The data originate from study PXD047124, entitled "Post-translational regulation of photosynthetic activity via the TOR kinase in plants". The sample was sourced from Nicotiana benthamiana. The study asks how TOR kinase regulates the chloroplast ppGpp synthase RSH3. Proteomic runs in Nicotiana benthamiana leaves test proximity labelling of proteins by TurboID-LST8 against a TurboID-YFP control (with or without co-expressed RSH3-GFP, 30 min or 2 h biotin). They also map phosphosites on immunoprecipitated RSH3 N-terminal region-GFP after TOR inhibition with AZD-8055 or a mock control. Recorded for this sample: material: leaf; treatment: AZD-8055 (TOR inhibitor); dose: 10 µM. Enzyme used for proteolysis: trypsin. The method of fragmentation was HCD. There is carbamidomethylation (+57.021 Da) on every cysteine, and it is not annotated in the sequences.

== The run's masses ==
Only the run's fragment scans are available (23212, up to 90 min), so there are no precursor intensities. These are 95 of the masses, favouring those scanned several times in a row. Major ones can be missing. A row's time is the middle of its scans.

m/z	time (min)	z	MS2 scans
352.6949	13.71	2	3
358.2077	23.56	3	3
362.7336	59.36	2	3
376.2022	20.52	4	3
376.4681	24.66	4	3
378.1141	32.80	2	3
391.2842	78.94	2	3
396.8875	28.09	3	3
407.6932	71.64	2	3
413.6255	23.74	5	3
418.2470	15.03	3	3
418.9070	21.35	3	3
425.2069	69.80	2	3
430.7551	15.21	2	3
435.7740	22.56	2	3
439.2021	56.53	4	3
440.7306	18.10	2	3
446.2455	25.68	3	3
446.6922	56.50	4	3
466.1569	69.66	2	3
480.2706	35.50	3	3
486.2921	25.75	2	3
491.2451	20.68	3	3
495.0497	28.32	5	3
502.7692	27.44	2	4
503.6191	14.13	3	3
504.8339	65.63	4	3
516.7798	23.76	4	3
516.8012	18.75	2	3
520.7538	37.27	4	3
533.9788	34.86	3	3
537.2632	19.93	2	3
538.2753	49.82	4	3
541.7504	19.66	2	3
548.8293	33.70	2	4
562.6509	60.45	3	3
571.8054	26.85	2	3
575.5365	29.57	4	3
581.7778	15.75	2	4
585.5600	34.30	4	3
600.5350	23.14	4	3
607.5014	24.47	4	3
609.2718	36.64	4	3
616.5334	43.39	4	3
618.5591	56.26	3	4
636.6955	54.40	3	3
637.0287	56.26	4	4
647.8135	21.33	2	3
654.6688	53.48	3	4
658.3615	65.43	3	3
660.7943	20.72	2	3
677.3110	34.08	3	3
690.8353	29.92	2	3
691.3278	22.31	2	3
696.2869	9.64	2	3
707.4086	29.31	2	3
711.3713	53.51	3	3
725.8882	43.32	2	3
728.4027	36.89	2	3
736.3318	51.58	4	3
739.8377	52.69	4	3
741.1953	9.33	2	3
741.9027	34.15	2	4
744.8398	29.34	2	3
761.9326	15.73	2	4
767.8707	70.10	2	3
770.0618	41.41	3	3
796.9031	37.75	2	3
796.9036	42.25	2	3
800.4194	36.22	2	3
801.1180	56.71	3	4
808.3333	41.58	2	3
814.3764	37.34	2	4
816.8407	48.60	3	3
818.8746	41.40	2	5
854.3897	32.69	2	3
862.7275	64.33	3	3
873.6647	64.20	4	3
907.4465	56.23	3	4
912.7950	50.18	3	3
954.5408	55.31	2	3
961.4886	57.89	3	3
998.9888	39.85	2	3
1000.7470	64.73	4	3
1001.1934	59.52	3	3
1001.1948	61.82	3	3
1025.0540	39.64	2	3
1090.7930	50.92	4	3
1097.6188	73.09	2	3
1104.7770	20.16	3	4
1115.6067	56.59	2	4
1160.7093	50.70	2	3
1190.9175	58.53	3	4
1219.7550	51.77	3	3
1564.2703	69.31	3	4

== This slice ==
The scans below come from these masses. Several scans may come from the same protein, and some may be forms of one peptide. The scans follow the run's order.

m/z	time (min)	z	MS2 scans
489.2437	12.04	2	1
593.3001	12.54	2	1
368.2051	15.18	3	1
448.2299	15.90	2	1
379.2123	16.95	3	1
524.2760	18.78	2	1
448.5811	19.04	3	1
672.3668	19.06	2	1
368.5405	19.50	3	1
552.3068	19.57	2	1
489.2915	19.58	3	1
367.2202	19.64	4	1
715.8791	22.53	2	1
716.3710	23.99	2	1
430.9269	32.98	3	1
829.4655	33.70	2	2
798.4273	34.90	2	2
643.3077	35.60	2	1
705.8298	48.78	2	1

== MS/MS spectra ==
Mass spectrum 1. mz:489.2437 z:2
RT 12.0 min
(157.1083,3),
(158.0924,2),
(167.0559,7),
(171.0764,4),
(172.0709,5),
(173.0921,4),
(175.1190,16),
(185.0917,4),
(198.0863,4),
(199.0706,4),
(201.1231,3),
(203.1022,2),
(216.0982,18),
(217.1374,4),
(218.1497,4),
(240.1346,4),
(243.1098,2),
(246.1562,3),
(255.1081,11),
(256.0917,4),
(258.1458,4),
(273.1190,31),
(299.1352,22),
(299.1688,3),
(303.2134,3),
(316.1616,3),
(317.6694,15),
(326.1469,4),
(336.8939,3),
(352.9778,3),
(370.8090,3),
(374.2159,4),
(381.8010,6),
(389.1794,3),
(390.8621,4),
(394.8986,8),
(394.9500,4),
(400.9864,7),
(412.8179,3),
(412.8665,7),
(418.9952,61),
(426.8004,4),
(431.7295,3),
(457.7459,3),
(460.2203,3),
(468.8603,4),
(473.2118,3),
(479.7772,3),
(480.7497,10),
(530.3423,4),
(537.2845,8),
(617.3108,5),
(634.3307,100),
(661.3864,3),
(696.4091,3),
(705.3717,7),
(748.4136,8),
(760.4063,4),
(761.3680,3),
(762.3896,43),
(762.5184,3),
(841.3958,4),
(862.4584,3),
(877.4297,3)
Rank 1: TNGAPYQAR
Assignment confidence: 0.99
Other contenders: none close
Peaks accounted for: y1-H2O at 157.1083, y1-NH3 at 158.0924, internal-NG at 172.0709, y1 at 175.1190, b2-H2O at 198.0863, b2-NH3 at 199.0706, b2 at 216.0982, internal-NGA at 243.1098, y2 at 246.1562, b3-H2O at 255.1081, b3-NH3 at 256.0917, b3 at 273.1190, y5++ at 317.6694, b4-H2O at 326.1469, y3 at 374.2159, internal-PYQ at 389.1794, internal-APYQ at 460.2203, y5-NH3 at 617.3108, y5 at 634.3307, y6 at 705.3717, y7 at 762.3896

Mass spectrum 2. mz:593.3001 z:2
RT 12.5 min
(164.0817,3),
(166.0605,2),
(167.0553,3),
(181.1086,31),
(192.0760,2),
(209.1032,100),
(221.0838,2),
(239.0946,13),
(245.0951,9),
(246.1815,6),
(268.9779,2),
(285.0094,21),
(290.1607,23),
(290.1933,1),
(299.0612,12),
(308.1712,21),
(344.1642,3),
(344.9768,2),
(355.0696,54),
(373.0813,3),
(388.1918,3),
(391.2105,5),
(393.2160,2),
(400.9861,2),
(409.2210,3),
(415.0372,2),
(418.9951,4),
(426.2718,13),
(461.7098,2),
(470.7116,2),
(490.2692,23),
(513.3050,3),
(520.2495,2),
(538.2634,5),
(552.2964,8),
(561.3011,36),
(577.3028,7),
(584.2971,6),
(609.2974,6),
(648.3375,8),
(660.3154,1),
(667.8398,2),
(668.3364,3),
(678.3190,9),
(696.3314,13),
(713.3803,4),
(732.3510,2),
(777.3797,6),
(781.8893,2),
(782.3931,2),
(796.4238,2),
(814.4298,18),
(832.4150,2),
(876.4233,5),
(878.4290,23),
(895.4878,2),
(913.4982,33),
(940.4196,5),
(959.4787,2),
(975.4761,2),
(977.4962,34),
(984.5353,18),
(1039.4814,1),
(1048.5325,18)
Rank 1: KM[Dioxidation]VVSASEFR
Assignment confidence: 0.30
Other contenders: KM[Dioxidation]VVSAESFR [0.05]
The peaks leave doubt about the order of one residue pair.
Peaks accounted for under the best match: b4 at 490.2692, y4-H2O at 520.2495, y4 at 538.2634, b5 at 577.3028, precursor-H2O++ at 584.2971, y5 at 609.2974, b6 at 648.3375, y6-H2O at 678.3190, y6 at 696.3314, y7-H2O at 777.3797, y9-H2O at 1039.4814

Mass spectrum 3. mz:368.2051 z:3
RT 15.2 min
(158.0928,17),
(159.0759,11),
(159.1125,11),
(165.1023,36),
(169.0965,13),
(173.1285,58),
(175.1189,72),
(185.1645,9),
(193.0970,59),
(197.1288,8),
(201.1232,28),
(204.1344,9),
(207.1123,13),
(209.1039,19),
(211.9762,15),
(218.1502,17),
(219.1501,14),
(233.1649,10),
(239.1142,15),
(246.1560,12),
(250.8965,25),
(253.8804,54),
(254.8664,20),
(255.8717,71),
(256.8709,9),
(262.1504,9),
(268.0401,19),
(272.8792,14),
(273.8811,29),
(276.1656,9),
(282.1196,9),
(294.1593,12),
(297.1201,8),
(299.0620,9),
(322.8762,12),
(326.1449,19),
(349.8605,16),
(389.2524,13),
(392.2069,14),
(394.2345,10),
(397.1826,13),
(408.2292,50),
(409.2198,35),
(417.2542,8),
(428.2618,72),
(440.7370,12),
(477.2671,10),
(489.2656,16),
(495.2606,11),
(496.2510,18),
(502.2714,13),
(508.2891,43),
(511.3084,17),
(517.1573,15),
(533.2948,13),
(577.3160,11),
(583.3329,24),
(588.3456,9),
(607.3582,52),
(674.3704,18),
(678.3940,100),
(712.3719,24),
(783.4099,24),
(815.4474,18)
Rank 1: VSTHAVVYAR
Assignment confidence: 0.99
Other contenders: none close
Peaks accounted for: y1-NH3 at 158.0928, a2 at 159.1125, b2-H2O at 169.0965, y1 at 175.1189, y2 at 246.1560, internal-STH at 326.1449, internal-STHA at 397.1826, y7++ at 408.2292, y3 at 409.2198, b5 at 496.2510, y9++ at 502.2714, y4 at 508.2891, b6-H2O at 577.3160, y5 at 607.3582, y6 at 678.3940, y7 at 815.4474

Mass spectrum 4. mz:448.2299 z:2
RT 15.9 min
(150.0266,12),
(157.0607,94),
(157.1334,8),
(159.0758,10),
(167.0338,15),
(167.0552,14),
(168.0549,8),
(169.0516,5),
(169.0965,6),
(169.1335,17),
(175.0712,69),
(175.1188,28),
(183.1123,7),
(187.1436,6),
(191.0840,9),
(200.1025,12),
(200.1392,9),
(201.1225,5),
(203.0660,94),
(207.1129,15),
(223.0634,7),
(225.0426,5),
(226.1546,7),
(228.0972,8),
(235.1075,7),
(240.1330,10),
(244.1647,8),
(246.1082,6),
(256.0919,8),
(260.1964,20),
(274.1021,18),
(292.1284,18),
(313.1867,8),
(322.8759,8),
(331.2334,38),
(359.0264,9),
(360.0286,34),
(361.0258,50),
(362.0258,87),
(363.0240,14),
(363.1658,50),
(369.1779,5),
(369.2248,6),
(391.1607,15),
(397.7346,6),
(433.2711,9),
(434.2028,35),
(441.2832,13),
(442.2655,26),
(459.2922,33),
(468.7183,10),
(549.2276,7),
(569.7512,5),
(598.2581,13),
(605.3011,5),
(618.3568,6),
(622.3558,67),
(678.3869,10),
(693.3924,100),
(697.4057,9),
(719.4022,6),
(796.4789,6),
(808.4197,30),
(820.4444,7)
Rank 1: SDAYQALK
Assignment confidence: 0.95
Other contenders: none close
Peaks accounted for: a2 at 175.0712, b2 at 203.0660, a3 at 246.1082, b3-H2O at 256.0919, y2 at 260.1964, b3 at 274.1021, internal-QAL at 313.1867, y3 at 331.2334, internal-AYQ at 363.1658, internal-AYQA at 434.2028, y4-H2O at 441.2832, y4-NH3 at 442.2655, y4 at 459.2922, y5 at 622.3558, y6 at 693.3924, y7 at 808.4197

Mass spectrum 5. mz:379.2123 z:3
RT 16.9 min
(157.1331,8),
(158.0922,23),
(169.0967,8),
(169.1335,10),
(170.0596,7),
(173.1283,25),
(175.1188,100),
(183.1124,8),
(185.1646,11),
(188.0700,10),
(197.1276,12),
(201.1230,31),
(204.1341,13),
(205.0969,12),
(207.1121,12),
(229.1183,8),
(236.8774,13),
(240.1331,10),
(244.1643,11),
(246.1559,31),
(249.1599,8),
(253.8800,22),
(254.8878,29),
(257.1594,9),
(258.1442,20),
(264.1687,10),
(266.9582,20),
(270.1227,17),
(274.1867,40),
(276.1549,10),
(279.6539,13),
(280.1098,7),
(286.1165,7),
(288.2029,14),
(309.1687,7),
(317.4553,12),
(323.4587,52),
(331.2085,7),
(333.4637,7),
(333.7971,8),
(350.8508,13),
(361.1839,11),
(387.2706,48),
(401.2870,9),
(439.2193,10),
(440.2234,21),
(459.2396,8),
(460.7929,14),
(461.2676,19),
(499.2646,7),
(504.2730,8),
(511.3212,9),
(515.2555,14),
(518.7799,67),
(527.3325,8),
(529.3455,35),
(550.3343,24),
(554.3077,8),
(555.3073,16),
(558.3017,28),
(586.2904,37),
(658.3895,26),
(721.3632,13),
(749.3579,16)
Rank 1: VDRSGAYIVR
Assignment confidence: 0.99
Other contenders: none close
Peaks accounted for: y1-NH3 at 158.0922, y1 at 175.1188, y2-NH3 at 257.1594, y2 at 274.1867, y3 at 387.2706, b4-H2O at 440.2234, y8++ at 461.2676, b5 at 515.2555, y9++ at 518.7799, y4 at 550.3343, a6 at 558.3017, b6 at 586.2904, a7 at 721.3632, b7 at 749.3579

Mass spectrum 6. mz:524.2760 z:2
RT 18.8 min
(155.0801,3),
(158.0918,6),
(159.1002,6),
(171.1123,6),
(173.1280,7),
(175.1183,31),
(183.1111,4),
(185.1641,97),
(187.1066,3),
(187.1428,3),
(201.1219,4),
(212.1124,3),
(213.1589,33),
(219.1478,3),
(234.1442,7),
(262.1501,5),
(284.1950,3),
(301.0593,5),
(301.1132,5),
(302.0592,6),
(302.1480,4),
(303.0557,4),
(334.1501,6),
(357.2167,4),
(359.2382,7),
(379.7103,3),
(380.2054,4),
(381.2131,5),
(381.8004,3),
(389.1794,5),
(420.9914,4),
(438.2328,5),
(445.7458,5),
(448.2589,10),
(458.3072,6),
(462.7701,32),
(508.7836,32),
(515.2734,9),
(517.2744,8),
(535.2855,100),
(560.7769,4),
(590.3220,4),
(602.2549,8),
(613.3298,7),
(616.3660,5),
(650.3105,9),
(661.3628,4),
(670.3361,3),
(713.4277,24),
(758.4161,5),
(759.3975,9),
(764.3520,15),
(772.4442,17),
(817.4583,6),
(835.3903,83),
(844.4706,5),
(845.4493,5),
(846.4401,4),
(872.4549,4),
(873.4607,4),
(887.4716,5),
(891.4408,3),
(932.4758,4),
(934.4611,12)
Rank 1: LVANDPGFSK
Assignment confidence: 0.99
Other contenders: none close
Peaks accounted for: internal-PG at 155.0801, internal-VA at 171.1123, a2 at 185.1641, b2 at 213.1589, y2 at 234.1442, b3 at 284.1950, internal-AND at 301.1132, internal-PGF at 302.1480, y3 at 381.2131, internal-PGFS at 389.1794, y4 at 438.2328, precursor-H2O++ at 515.2734, y5-H2O at 517.2744, y5 at 535.2855, y6 at 650.3105, y7 at 764.3520, y8 at 835.3903, y9 at 934.4611

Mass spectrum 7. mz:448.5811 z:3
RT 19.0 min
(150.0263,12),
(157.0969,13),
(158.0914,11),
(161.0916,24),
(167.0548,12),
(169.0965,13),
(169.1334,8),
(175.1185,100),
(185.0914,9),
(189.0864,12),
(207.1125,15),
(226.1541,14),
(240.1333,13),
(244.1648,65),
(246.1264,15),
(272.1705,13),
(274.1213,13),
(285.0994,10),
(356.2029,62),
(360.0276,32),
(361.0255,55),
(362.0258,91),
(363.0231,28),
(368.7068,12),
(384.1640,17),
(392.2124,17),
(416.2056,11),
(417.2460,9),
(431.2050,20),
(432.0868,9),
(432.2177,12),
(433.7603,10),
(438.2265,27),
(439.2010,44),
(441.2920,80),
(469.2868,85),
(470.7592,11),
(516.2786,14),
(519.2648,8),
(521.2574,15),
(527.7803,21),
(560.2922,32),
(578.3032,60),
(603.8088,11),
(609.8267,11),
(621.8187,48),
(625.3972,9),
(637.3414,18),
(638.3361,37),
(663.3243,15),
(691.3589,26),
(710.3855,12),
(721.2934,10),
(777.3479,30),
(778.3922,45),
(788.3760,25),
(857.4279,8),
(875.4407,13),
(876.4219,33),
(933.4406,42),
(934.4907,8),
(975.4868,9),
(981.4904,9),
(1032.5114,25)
Rank 1: RAAGIPSGLESGTK
Assignment confidence: 0.99
Other contenders: none close
Peaks accounted for: b4 at 356.2029, y4 at 392.2124, y9++ at 438.2265, a5 at 441.2920, b5 at 469.2868, y5 at 521.2574, y7 at 691.3589, b8 at 710.3855, y8 at 778.3922, y9-H2O at 857.4279, y9 at 875.4407

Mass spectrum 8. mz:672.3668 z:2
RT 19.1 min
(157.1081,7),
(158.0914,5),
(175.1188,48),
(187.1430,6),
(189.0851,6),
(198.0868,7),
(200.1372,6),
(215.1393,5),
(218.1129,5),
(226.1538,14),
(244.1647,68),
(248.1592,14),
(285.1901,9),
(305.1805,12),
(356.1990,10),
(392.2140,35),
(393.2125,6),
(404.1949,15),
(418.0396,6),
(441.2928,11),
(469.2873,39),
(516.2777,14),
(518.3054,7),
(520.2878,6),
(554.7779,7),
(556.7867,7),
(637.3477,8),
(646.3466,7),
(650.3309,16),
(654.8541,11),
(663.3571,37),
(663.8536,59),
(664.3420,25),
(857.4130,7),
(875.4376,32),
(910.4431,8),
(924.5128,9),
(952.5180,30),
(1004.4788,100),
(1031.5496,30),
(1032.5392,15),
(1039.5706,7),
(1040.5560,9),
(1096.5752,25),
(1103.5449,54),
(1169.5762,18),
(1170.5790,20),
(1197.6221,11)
Same neutral mass as scan 7, at another charge and at about the same time. Shared peaks include that scan's b4, b5, y4 and y9.
Rank 1: RAAGIPSGLESGTK
Assignment confidence: 0.85
Other contenders: none close
Peaks accounted for: y2 at 248.1592, y3 at 305.1805, b4 at 356.1990, y4 at 392.2140, a5 at 441.2928, b5 at 469.2873, b11++ at 520.2878, precursor-H2O++ at 663.3571, precursor-NH3++ at 663.8536, y9 at 875.4376, b10 at 952.5180, b12 at 1096.5752, y13-NH3 at 1170.5790, b13 at 1197.6221

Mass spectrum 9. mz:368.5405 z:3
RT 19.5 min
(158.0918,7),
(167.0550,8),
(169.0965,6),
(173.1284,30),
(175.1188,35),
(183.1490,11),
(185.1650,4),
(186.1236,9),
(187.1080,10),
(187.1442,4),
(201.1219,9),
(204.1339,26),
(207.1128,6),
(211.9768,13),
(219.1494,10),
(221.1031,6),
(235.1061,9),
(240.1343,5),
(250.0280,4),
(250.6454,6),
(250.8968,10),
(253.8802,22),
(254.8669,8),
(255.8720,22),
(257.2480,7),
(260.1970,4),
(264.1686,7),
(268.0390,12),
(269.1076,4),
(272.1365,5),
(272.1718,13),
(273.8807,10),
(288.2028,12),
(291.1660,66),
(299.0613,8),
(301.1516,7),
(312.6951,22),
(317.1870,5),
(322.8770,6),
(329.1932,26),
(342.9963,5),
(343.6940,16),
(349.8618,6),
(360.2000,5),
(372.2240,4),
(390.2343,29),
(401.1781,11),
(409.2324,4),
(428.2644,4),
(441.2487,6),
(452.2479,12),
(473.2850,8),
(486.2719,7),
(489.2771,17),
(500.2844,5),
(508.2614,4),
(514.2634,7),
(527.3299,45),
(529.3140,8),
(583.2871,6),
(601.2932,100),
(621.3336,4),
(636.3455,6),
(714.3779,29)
Rank 1: SLREDIVSGK
Assignment confidence: 0.99
Other contenders: none close
Peaks accounted for: a2 at 173.1284, y2-H2O at 186.1236, y2-NH3 at 187.1080, b2 at 201.1219, y2 at 204.1339, y3 at 291.1660, b5++ at 301.1516, y4-H2O at 372.2240, y4 at 390.2343, internal-RED at 401.1781, y8++ at 452.2479, internal-LRED at 514.2634, b5-H2O at 583.2871, b5 at 601.2932, b6 at 714.3779

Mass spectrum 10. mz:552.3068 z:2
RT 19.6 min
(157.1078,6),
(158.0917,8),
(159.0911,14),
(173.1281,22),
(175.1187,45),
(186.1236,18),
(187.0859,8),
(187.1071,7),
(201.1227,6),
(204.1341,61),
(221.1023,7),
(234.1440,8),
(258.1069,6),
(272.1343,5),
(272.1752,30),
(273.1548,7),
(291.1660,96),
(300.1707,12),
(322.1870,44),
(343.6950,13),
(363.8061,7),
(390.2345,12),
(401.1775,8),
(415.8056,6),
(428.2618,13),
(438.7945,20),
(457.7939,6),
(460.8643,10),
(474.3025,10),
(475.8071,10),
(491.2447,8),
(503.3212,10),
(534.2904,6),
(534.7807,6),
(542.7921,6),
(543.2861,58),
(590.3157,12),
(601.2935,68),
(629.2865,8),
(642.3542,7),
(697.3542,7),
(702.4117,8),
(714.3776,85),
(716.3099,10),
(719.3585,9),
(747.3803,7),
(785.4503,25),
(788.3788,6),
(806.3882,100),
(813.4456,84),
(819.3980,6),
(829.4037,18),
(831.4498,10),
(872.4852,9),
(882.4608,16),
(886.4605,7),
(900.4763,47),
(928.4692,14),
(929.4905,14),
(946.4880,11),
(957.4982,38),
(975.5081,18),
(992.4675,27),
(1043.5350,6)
The same neutral mass as scan 9, in a different charge state and at about the same time. Recurring here: scan 9's b2, b5, b6, y2, y3 and y4.
Rank 1: SLREDIVSGK
Assignment confidence: 0.99
Other contenders: none close
Peaks accounted for: a2 at 173.1281, y2-H2O at 186.1236, y2-NH3 at 187.1071, b2 at 201.1227, y2 at 204.1341, y3-H2O at 273.1548, y3 at 291.1660, y4 at 390.2345, internal-RED at 401.1775, y5 at 503.3212, b5 at 601.2935, b6-NH3 at 697.3542, b6 at 714.3776, y7 at 747.3803, a7 at 785.4503, b7 at 813.4456, a8 at 872.4852, b8-H2O at 882.4608, y8-NH3 at 886.4605, b8 at 900.4763, b9 at 957.4982

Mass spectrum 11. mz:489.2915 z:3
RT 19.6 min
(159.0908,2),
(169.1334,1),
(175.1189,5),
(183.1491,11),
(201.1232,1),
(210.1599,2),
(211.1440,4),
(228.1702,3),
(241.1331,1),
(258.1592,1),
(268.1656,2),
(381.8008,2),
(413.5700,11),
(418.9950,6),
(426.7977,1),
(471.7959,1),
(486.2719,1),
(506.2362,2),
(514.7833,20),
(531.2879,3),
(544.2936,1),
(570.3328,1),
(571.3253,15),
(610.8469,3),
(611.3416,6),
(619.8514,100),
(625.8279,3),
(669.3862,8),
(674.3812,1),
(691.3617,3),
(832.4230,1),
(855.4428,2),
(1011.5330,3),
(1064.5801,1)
Rank 1: KVPLGVNARPSATR
Assignment confidence: 0.99
Other contenders: none close
Peaks accounted for: y1 at 175.1189, b2-H2O at 210.1599, b2-NH3 at 211.1440, b2 at 228.1702, y2-H2O at 258.1592, internal-PLG at 268.1656, y12+++ at 413.5700, y9++ at 486.2719, y10++ at 514.7833, y5 at 531.2879, y11++ at 571.3253, y12-H2O++ at 610.8469, y12-NH3++ at 611.3416, y12++ at 619.8514, y13++ at 669.3862, y8-NH3 at 855.4428, y10-NH3 at 1011.5330

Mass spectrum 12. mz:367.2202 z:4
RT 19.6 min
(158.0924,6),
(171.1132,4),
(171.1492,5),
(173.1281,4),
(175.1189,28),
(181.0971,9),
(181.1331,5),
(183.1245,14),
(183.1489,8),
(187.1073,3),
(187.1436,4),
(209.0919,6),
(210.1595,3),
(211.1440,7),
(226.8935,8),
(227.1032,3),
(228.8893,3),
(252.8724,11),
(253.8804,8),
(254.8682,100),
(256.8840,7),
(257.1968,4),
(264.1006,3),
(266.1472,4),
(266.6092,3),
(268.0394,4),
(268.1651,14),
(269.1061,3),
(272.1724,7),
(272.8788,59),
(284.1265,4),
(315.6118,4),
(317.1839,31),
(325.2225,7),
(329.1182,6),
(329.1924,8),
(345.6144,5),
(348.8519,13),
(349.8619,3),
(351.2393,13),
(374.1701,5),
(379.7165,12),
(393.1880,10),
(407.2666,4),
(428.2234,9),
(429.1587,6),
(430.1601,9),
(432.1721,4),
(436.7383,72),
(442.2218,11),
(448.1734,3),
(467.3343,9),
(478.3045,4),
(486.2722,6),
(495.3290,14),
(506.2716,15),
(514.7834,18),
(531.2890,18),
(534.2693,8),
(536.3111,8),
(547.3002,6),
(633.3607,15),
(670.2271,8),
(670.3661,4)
The same neutral mass as scan 11, at another charge and at about the same time. The peaks in common include that scan's y1, y5, y9++ and y10++.
Rank 1: KVPLGVNARPSATR
Assignment confidence: 0.99
Other contenders: none close
Peaks accounted for: y1-NH3 at 158.0924, y1 at 175.1189, b2-H2O at 210.1595, b2-NH3 at 211.1440, y5++ at 266.1472, internal-PLG at 268.1651, b3 at 325.2225, y3-H2O at 329.1924, y7++ at 379.7165, y8-NH3++ at 428.2234, y8++ at 436.7383, a5 at 467.3343, b5-NH3 at 478.3045, y9++ at 486.2722, b5 at 495.3290, y10-NH3++ at 506.2716, y10++ at 514.7834, y5 at 531.2890, y6-NH3 at 670.3661

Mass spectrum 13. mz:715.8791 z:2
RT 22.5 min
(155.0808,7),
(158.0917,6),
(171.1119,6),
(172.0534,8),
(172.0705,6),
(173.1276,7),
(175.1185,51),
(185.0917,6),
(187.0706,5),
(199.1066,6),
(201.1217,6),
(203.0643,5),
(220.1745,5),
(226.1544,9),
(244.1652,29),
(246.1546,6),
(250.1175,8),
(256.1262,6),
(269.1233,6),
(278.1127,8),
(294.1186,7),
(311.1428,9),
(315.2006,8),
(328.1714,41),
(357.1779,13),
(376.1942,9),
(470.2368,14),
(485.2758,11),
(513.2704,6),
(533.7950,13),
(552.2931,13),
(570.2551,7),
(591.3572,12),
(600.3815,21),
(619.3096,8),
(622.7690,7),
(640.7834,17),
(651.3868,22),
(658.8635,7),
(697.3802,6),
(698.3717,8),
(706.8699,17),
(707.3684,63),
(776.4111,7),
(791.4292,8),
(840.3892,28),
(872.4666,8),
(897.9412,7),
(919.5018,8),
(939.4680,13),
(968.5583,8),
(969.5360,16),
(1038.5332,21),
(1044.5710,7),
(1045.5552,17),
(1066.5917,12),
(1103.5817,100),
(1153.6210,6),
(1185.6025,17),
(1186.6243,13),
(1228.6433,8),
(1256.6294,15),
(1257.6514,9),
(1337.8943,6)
Rank 1: NGRPSGAAEVVFAR
Assignment confidence: 0.99
Other contenders: none close
Peaks accounted for: y1-NH3 at 158.0917, b2 at 172.0705, y1 at 175.1185, internal-PS at 185.0917, y2 at 246.1546, b3-NH3 at 311.1428, b3 at 328.1714, y3-NH3 at 376.1942, b10++ at 470.2368, y11++ at 552.2931, y5 at 591.3572, y13++ at 658.8635, precursor-H2O++ at 706.8699, precursor-NH3++ at 707.3684, y7 at 791.4292, b9 at 840.3892, y9 at 919.5018, b10 at 939.4680, b11 at 1038.5332, y11 at 1103.5817, b12 at 1185.6025, a13 at 1228.6433, b13 at 1256.6294

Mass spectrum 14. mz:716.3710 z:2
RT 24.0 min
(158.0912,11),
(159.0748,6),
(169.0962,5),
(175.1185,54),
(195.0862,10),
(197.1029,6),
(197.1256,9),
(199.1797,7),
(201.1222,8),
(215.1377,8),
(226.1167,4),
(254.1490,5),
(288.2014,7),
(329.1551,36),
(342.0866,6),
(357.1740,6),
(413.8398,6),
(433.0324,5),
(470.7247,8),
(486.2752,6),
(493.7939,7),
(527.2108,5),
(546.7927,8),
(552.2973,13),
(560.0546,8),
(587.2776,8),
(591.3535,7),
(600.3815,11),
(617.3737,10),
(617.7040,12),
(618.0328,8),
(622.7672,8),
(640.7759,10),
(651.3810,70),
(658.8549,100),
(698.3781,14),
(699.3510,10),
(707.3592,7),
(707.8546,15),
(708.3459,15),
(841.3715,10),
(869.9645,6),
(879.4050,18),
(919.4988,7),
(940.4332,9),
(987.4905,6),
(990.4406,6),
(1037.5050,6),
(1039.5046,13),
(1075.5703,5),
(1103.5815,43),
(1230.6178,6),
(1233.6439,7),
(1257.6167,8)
Against scan 13, the neutral mass is about 0.98 Da heavier. Recurring here: scan 13's y1, y5, y9, y11, y11++ and y13++. Shifted by that mass, divided by the ion's charge: scan 13's b3 to 329.1551, b9 to 841.3715, b10 to 940.4332, b10++ to 470.7247, b11 to 1039.5046.
Rank 1: N[Deamidated]GRPSGAAEVVFAR
Assignment confidence: 0.99
Other contenders: none close
Peaks accounted for: y1-NH3 at 158.0912, y1 at 175.1185, b3 at 329.1551, b10++ at 470.7247, y11++ at 552.2973, y5 at 591.3535, y13++ at 658.8549, precursor-H2O++ at 707.3592, precursor-NH3++ at 707.8546, b9 at 841.3715, y9 at 919.4988, b10 at 940.4332, b11 at 1039.5046, y11 at 1103.5815, b13 at 1257.6167

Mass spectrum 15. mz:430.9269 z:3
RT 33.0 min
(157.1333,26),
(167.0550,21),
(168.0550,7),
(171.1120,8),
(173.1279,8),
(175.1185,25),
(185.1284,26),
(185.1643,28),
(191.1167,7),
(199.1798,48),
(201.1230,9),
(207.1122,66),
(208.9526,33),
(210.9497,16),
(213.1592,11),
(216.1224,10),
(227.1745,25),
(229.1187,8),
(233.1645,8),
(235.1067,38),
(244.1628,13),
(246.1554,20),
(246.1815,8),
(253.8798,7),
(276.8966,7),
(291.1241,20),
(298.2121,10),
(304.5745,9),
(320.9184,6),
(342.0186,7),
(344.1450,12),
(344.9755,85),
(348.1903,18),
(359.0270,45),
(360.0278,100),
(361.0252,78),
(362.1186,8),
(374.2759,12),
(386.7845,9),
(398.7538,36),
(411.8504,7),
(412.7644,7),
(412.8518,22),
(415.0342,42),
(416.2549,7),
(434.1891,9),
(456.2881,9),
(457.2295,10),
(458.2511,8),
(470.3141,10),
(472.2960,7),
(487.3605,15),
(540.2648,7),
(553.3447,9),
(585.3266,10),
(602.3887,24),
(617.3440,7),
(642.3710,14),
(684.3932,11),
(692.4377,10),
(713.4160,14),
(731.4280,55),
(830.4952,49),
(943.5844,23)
Rank 1: YALLVEDLKVK
Assignment confidence: 0.99
Other contenders: none close
Peaks accounted for: a2 at 207.1122, b2 at 235.1067, y2 at 246.1815, internal-ALL at 298.2121, internal-VED at 344.1450, b3 at 348.1903, y3 at 374.2759, internal-LVED at 457.2295, y8++ at 472.2960, y4 at 487.3605, y5 at 602.3887, y6-H2O at 713.4160, y6 at 731.4280, y7 at 830.4952, y8 at 943.5844

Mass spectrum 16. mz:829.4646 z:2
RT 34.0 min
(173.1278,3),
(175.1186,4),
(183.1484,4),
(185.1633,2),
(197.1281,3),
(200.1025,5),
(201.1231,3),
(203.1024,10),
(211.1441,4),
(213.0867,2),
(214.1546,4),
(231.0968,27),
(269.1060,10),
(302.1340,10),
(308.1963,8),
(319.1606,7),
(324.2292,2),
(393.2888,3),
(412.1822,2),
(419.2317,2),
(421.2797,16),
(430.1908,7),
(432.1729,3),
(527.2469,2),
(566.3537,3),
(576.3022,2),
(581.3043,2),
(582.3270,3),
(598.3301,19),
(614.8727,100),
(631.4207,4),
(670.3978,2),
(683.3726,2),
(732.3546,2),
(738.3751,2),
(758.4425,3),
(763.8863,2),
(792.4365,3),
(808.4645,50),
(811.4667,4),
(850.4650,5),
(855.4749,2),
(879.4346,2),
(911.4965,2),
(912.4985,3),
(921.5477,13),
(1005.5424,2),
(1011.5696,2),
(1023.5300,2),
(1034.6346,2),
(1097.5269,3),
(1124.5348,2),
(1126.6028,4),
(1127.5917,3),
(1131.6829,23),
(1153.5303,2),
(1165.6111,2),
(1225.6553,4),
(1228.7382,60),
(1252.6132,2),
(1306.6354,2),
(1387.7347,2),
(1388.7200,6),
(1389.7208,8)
Rank 1: TEAQPPILPLPPQTR
Assignment confidence: 0.99
Other contenders: none close
Peaks accounted for: y1 at 175.1186, internal-PI-CO at 183.1484, internal-AQ at 200.1025, a2 at 203.1024, internal-PI at 211.1441, b2-H2O at 213.0867, b2 at 231.0968, b3 at 302.1340, internal-PPI at 308.1963, internal-PIL at 324.2292, b4-H2O at 412.1822, internal-PPIL at 421.2797, b4 at 430.1908, b5 at 527.2469, y5-NH3 at 581.3043, y5 at 598.3301, y11++ at 614.8727, internal-PPILPL at 631.4207, y7 at 808.4645, b8 at 850.4650, y8 at 921.5477, y9 at 1034.6346, y10 at 1131.6829, y11 at 1228.7382

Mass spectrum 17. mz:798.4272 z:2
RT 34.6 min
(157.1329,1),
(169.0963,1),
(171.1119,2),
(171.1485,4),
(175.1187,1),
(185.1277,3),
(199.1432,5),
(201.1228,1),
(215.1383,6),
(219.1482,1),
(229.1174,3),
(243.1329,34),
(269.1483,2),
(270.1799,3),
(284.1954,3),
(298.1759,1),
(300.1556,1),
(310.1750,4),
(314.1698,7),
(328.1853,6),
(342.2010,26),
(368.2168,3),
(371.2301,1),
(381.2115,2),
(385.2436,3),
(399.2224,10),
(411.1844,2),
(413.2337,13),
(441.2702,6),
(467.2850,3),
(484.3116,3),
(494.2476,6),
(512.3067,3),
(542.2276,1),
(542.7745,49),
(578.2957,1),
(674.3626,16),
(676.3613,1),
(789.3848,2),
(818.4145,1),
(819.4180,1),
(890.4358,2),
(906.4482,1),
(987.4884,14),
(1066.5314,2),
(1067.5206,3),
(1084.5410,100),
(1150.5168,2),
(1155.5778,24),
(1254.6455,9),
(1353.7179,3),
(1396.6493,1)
Rank 1: IEVVAPPTDMPLSAR
Assignment confidence: 0.99
Other contenders: none close
Peaks accounted for: internal-AP at 169.0963, internal-VA at 171.1119, internal-VV-CO at 171.1485, y1 at 175.1187, internal-VV at 199.1432, internal-LS at 201.1228, a2 at 215.1383, internal-EV at 229.1174, b2 at 243.1329, internal-VVA at 270.1799, internal-PLS at 298.1759, internal-EVV-H2O at 310.1750, internal-EVV at 328.1853, b3 at 342.2010, internal-EVVA at 399.2224, internal-PPTD at 411.1844, b4 at 441.2702, a5 at 484.3116, y9++ at 494.2476, b5 at 512.3067, internal-PPTDM at 542.2276, y10++ at 542.7745, y11++ at 578.2957, y6 at 674.3626, y7 at 789.3848, y8 at 890.4358, y9 at 987.4884, y10-H2O at 1066.5314, y10-NH3 at 1067.5206, y10 at 1084.5410, y11 at 1155.5778, y12 at 1254.6455, y13 at 1353.7179

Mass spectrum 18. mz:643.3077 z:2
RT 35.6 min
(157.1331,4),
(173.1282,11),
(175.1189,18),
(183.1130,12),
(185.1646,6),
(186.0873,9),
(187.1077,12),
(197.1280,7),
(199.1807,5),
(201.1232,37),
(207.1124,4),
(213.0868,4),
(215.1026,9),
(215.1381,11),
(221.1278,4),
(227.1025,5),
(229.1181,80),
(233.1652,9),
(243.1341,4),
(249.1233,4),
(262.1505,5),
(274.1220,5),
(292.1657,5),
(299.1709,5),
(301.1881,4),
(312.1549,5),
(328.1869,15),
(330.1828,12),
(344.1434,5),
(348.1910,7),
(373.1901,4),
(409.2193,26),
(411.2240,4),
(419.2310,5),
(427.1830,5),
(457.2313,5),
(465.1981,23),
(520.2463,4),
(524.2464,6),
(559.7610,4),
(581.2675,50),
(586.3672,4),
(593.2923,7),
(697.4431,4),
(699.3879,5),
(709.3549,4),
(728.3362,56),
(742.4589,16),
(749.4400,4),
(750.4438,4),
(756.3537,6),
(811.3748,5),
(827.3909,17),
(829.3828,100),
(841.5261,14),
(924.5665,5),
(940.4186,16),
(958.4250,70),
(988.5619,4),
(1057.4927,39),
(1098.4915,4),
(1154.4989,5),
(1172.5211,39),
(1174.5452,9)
Rank 1: IDVETFGDFSR
Assignment confidence: 0.99
Other contenders: none close
Peaks accounted for: y1 at 175.1189, internal-DV-CO at 187.1077, a2 at 201.1232, internal-DV at 215.1026, internal-TF-CO at 221.1278, b2 at 229.1181, internal-TF at 249.1233, y2 at 262.1505, b3 at 328.1869, internal-DVE at 344.1434, y3 at 409.2193, b4 at 457.2313, y9-H2O++ at 520.2463, y4 at 524.2464, y5 at 581.2675, y6 at 728.3362, y7-H2O at 811.3748, y7 at 829.3828, y8-H2O at 940.4186, y8 at 958.4250, y9 at 1057.4927, y10 at 1172.5211

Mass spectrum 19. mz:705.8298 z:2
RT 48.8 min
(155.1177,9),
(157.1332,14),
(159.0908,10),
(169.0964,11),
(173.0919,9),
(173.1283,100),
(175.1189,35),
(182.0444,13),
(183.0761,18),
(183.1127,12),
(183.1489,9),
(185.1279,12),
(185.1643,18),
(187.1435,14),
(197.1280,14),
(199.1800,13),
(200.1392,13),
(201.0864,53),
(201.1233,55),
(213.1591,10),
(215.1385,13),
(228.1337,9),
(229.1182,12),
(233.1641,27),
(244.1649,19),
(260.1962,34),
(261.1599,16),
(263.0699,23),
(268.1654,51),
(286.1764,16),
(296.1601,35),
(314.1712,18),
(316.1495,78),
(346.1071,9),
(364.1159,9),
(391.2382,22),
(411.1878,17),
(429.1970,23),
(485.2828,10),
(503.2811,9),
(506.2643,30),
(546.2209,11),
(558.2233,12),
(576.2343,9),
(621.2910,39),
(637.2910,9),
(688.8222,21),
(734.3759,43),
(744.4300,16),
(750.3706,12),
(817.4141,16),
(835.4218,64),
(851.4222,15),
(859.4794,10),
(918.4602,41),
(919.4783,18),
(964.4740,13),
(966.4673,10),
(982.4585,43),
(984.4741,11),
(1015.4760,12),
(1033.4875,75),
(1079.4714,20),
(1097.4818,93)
Rank 1: [Acetyl]-ASLDM[Oxidation]TLDDMIK
Assignment confidence: 0.99
Other contenders: none close
Peaks accounted for: a2 at 173.0919, b2-H2O at 183.0761, b2 at 201.0864, y2 at 260.1962, a3 at 286.1764, b3-H2O at 296.1601, b3 at 314.1712, internal-SLD at 316.1495, internal-DM[Oxidation]T-H2O at 346.1071, internal-DM[Oxidation]T at 364.1159, y3 at 391.2382, b4-H2O at 411.1878, b4 at 429.1970, y4 at 506.2643, b5-H2O at 558.2233, b5 at 576.2343, y5 at 621.2910, y6 at 734.3759, y7-H2O at 817.4141, y7 at 835.4218, y8-CH4SO at 918.4602, y8 at 982.4585, y9-CH4SO at 1033.4875, y9-H2O at 1079.4714, y9 at 1097.4818

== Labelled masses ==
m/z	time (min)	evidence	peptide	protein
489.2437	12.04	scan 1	TNGAPYQAR	Protein decapping 5 isoform X1 (A0A1U7WQD6)
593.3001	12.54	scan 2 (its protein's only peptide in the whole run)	KM[Dioxidation]VVSASEFR (only a guess)	F-box/kelch-repeat protein SKIP30 isoform X1 (A0A1U7W4V2), if the peptide is right (rests on one peptide)
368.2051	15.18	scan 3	VSTHAVVYAR	Acyl-coenzyme A oxidase (A0A1U7X3Q7)
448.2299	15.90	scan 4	SDAYQALK	aly
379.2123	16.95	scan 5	VDRSGAYIVR	SAMS1 (or a close relative)
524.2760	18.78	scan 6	LVANDPGFSK	Acyl-coenzyme A oxidase (A0A1U7X3Q7)
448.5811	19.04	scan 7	RAAGIPSGLESGTK	aly
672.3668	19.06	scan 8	RAAGIPSGLESGTK	aly
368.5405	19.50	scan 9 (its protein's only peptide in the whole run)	SLREDIVSGK	Peptidyl-prolyl cis-trans isomerase (A0A1U7XS39) (rests on one peptide)
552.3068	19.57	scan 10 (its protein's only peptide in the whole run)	SLREDIVSGK	Peptidyl-prolyl cis-trans isomerase (A0A1U7XS39) (rests on one peptide)
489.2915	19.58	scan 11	KVPLGVNARPSATR	aly
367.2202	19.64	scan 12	KVPLGVNARPSATR	aly
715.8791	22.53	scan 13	NGRPSGAAEVVFAR	aly
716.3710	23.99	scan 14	N[Deamidated]GRPSGAAEVVFAR	aly
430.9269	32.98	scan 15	YALLVEDLKVK	Glutaredoxin-dependent peroxiredoxin (R9W2E1)
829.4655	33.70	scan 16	TEAQPPILPLPPQTR	Protein decapping 5 isoform X1 (A0A1U7WQD6)
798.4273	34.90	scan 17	IEVVAPPTDMPLSAR	aly
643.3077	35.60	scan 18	IDVETFGDFSR	Protein decapping 5 isoform X1 (A0A1U7WQD6)
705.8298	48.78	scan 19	[Acetyl]-ASLDM[Oxidation]TLDDMIK	aly

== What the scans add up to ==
- Scans 1, 16 and 18: 3 peptides of Protein decapping 5 isoform X1 (LOC104230931, A0A1U7WQD6, Nicotiana sylvestris). These scans cover residues 407-421, 425-433 and 541-551 of its 612 residues.
- Scans 3 and 6: 2 peptides of Acyl-coenzyme A oxidase (LOC104233747, A0A1U7X3Q7, Nicotiana sylvestris). These scans cover residues 41-50 and 182-191 of its 664 residues.
- Scans 4, 7, 8, 11, 12, 13, 14, 17 and 19: 6 peptides of ALY protein (aly, Q1MSG9, Nicotiana benthamiana). These scans cover residues 2-13, 47-60, 85-98, 133-146, 148-155 and 169-183 of its 275 residues.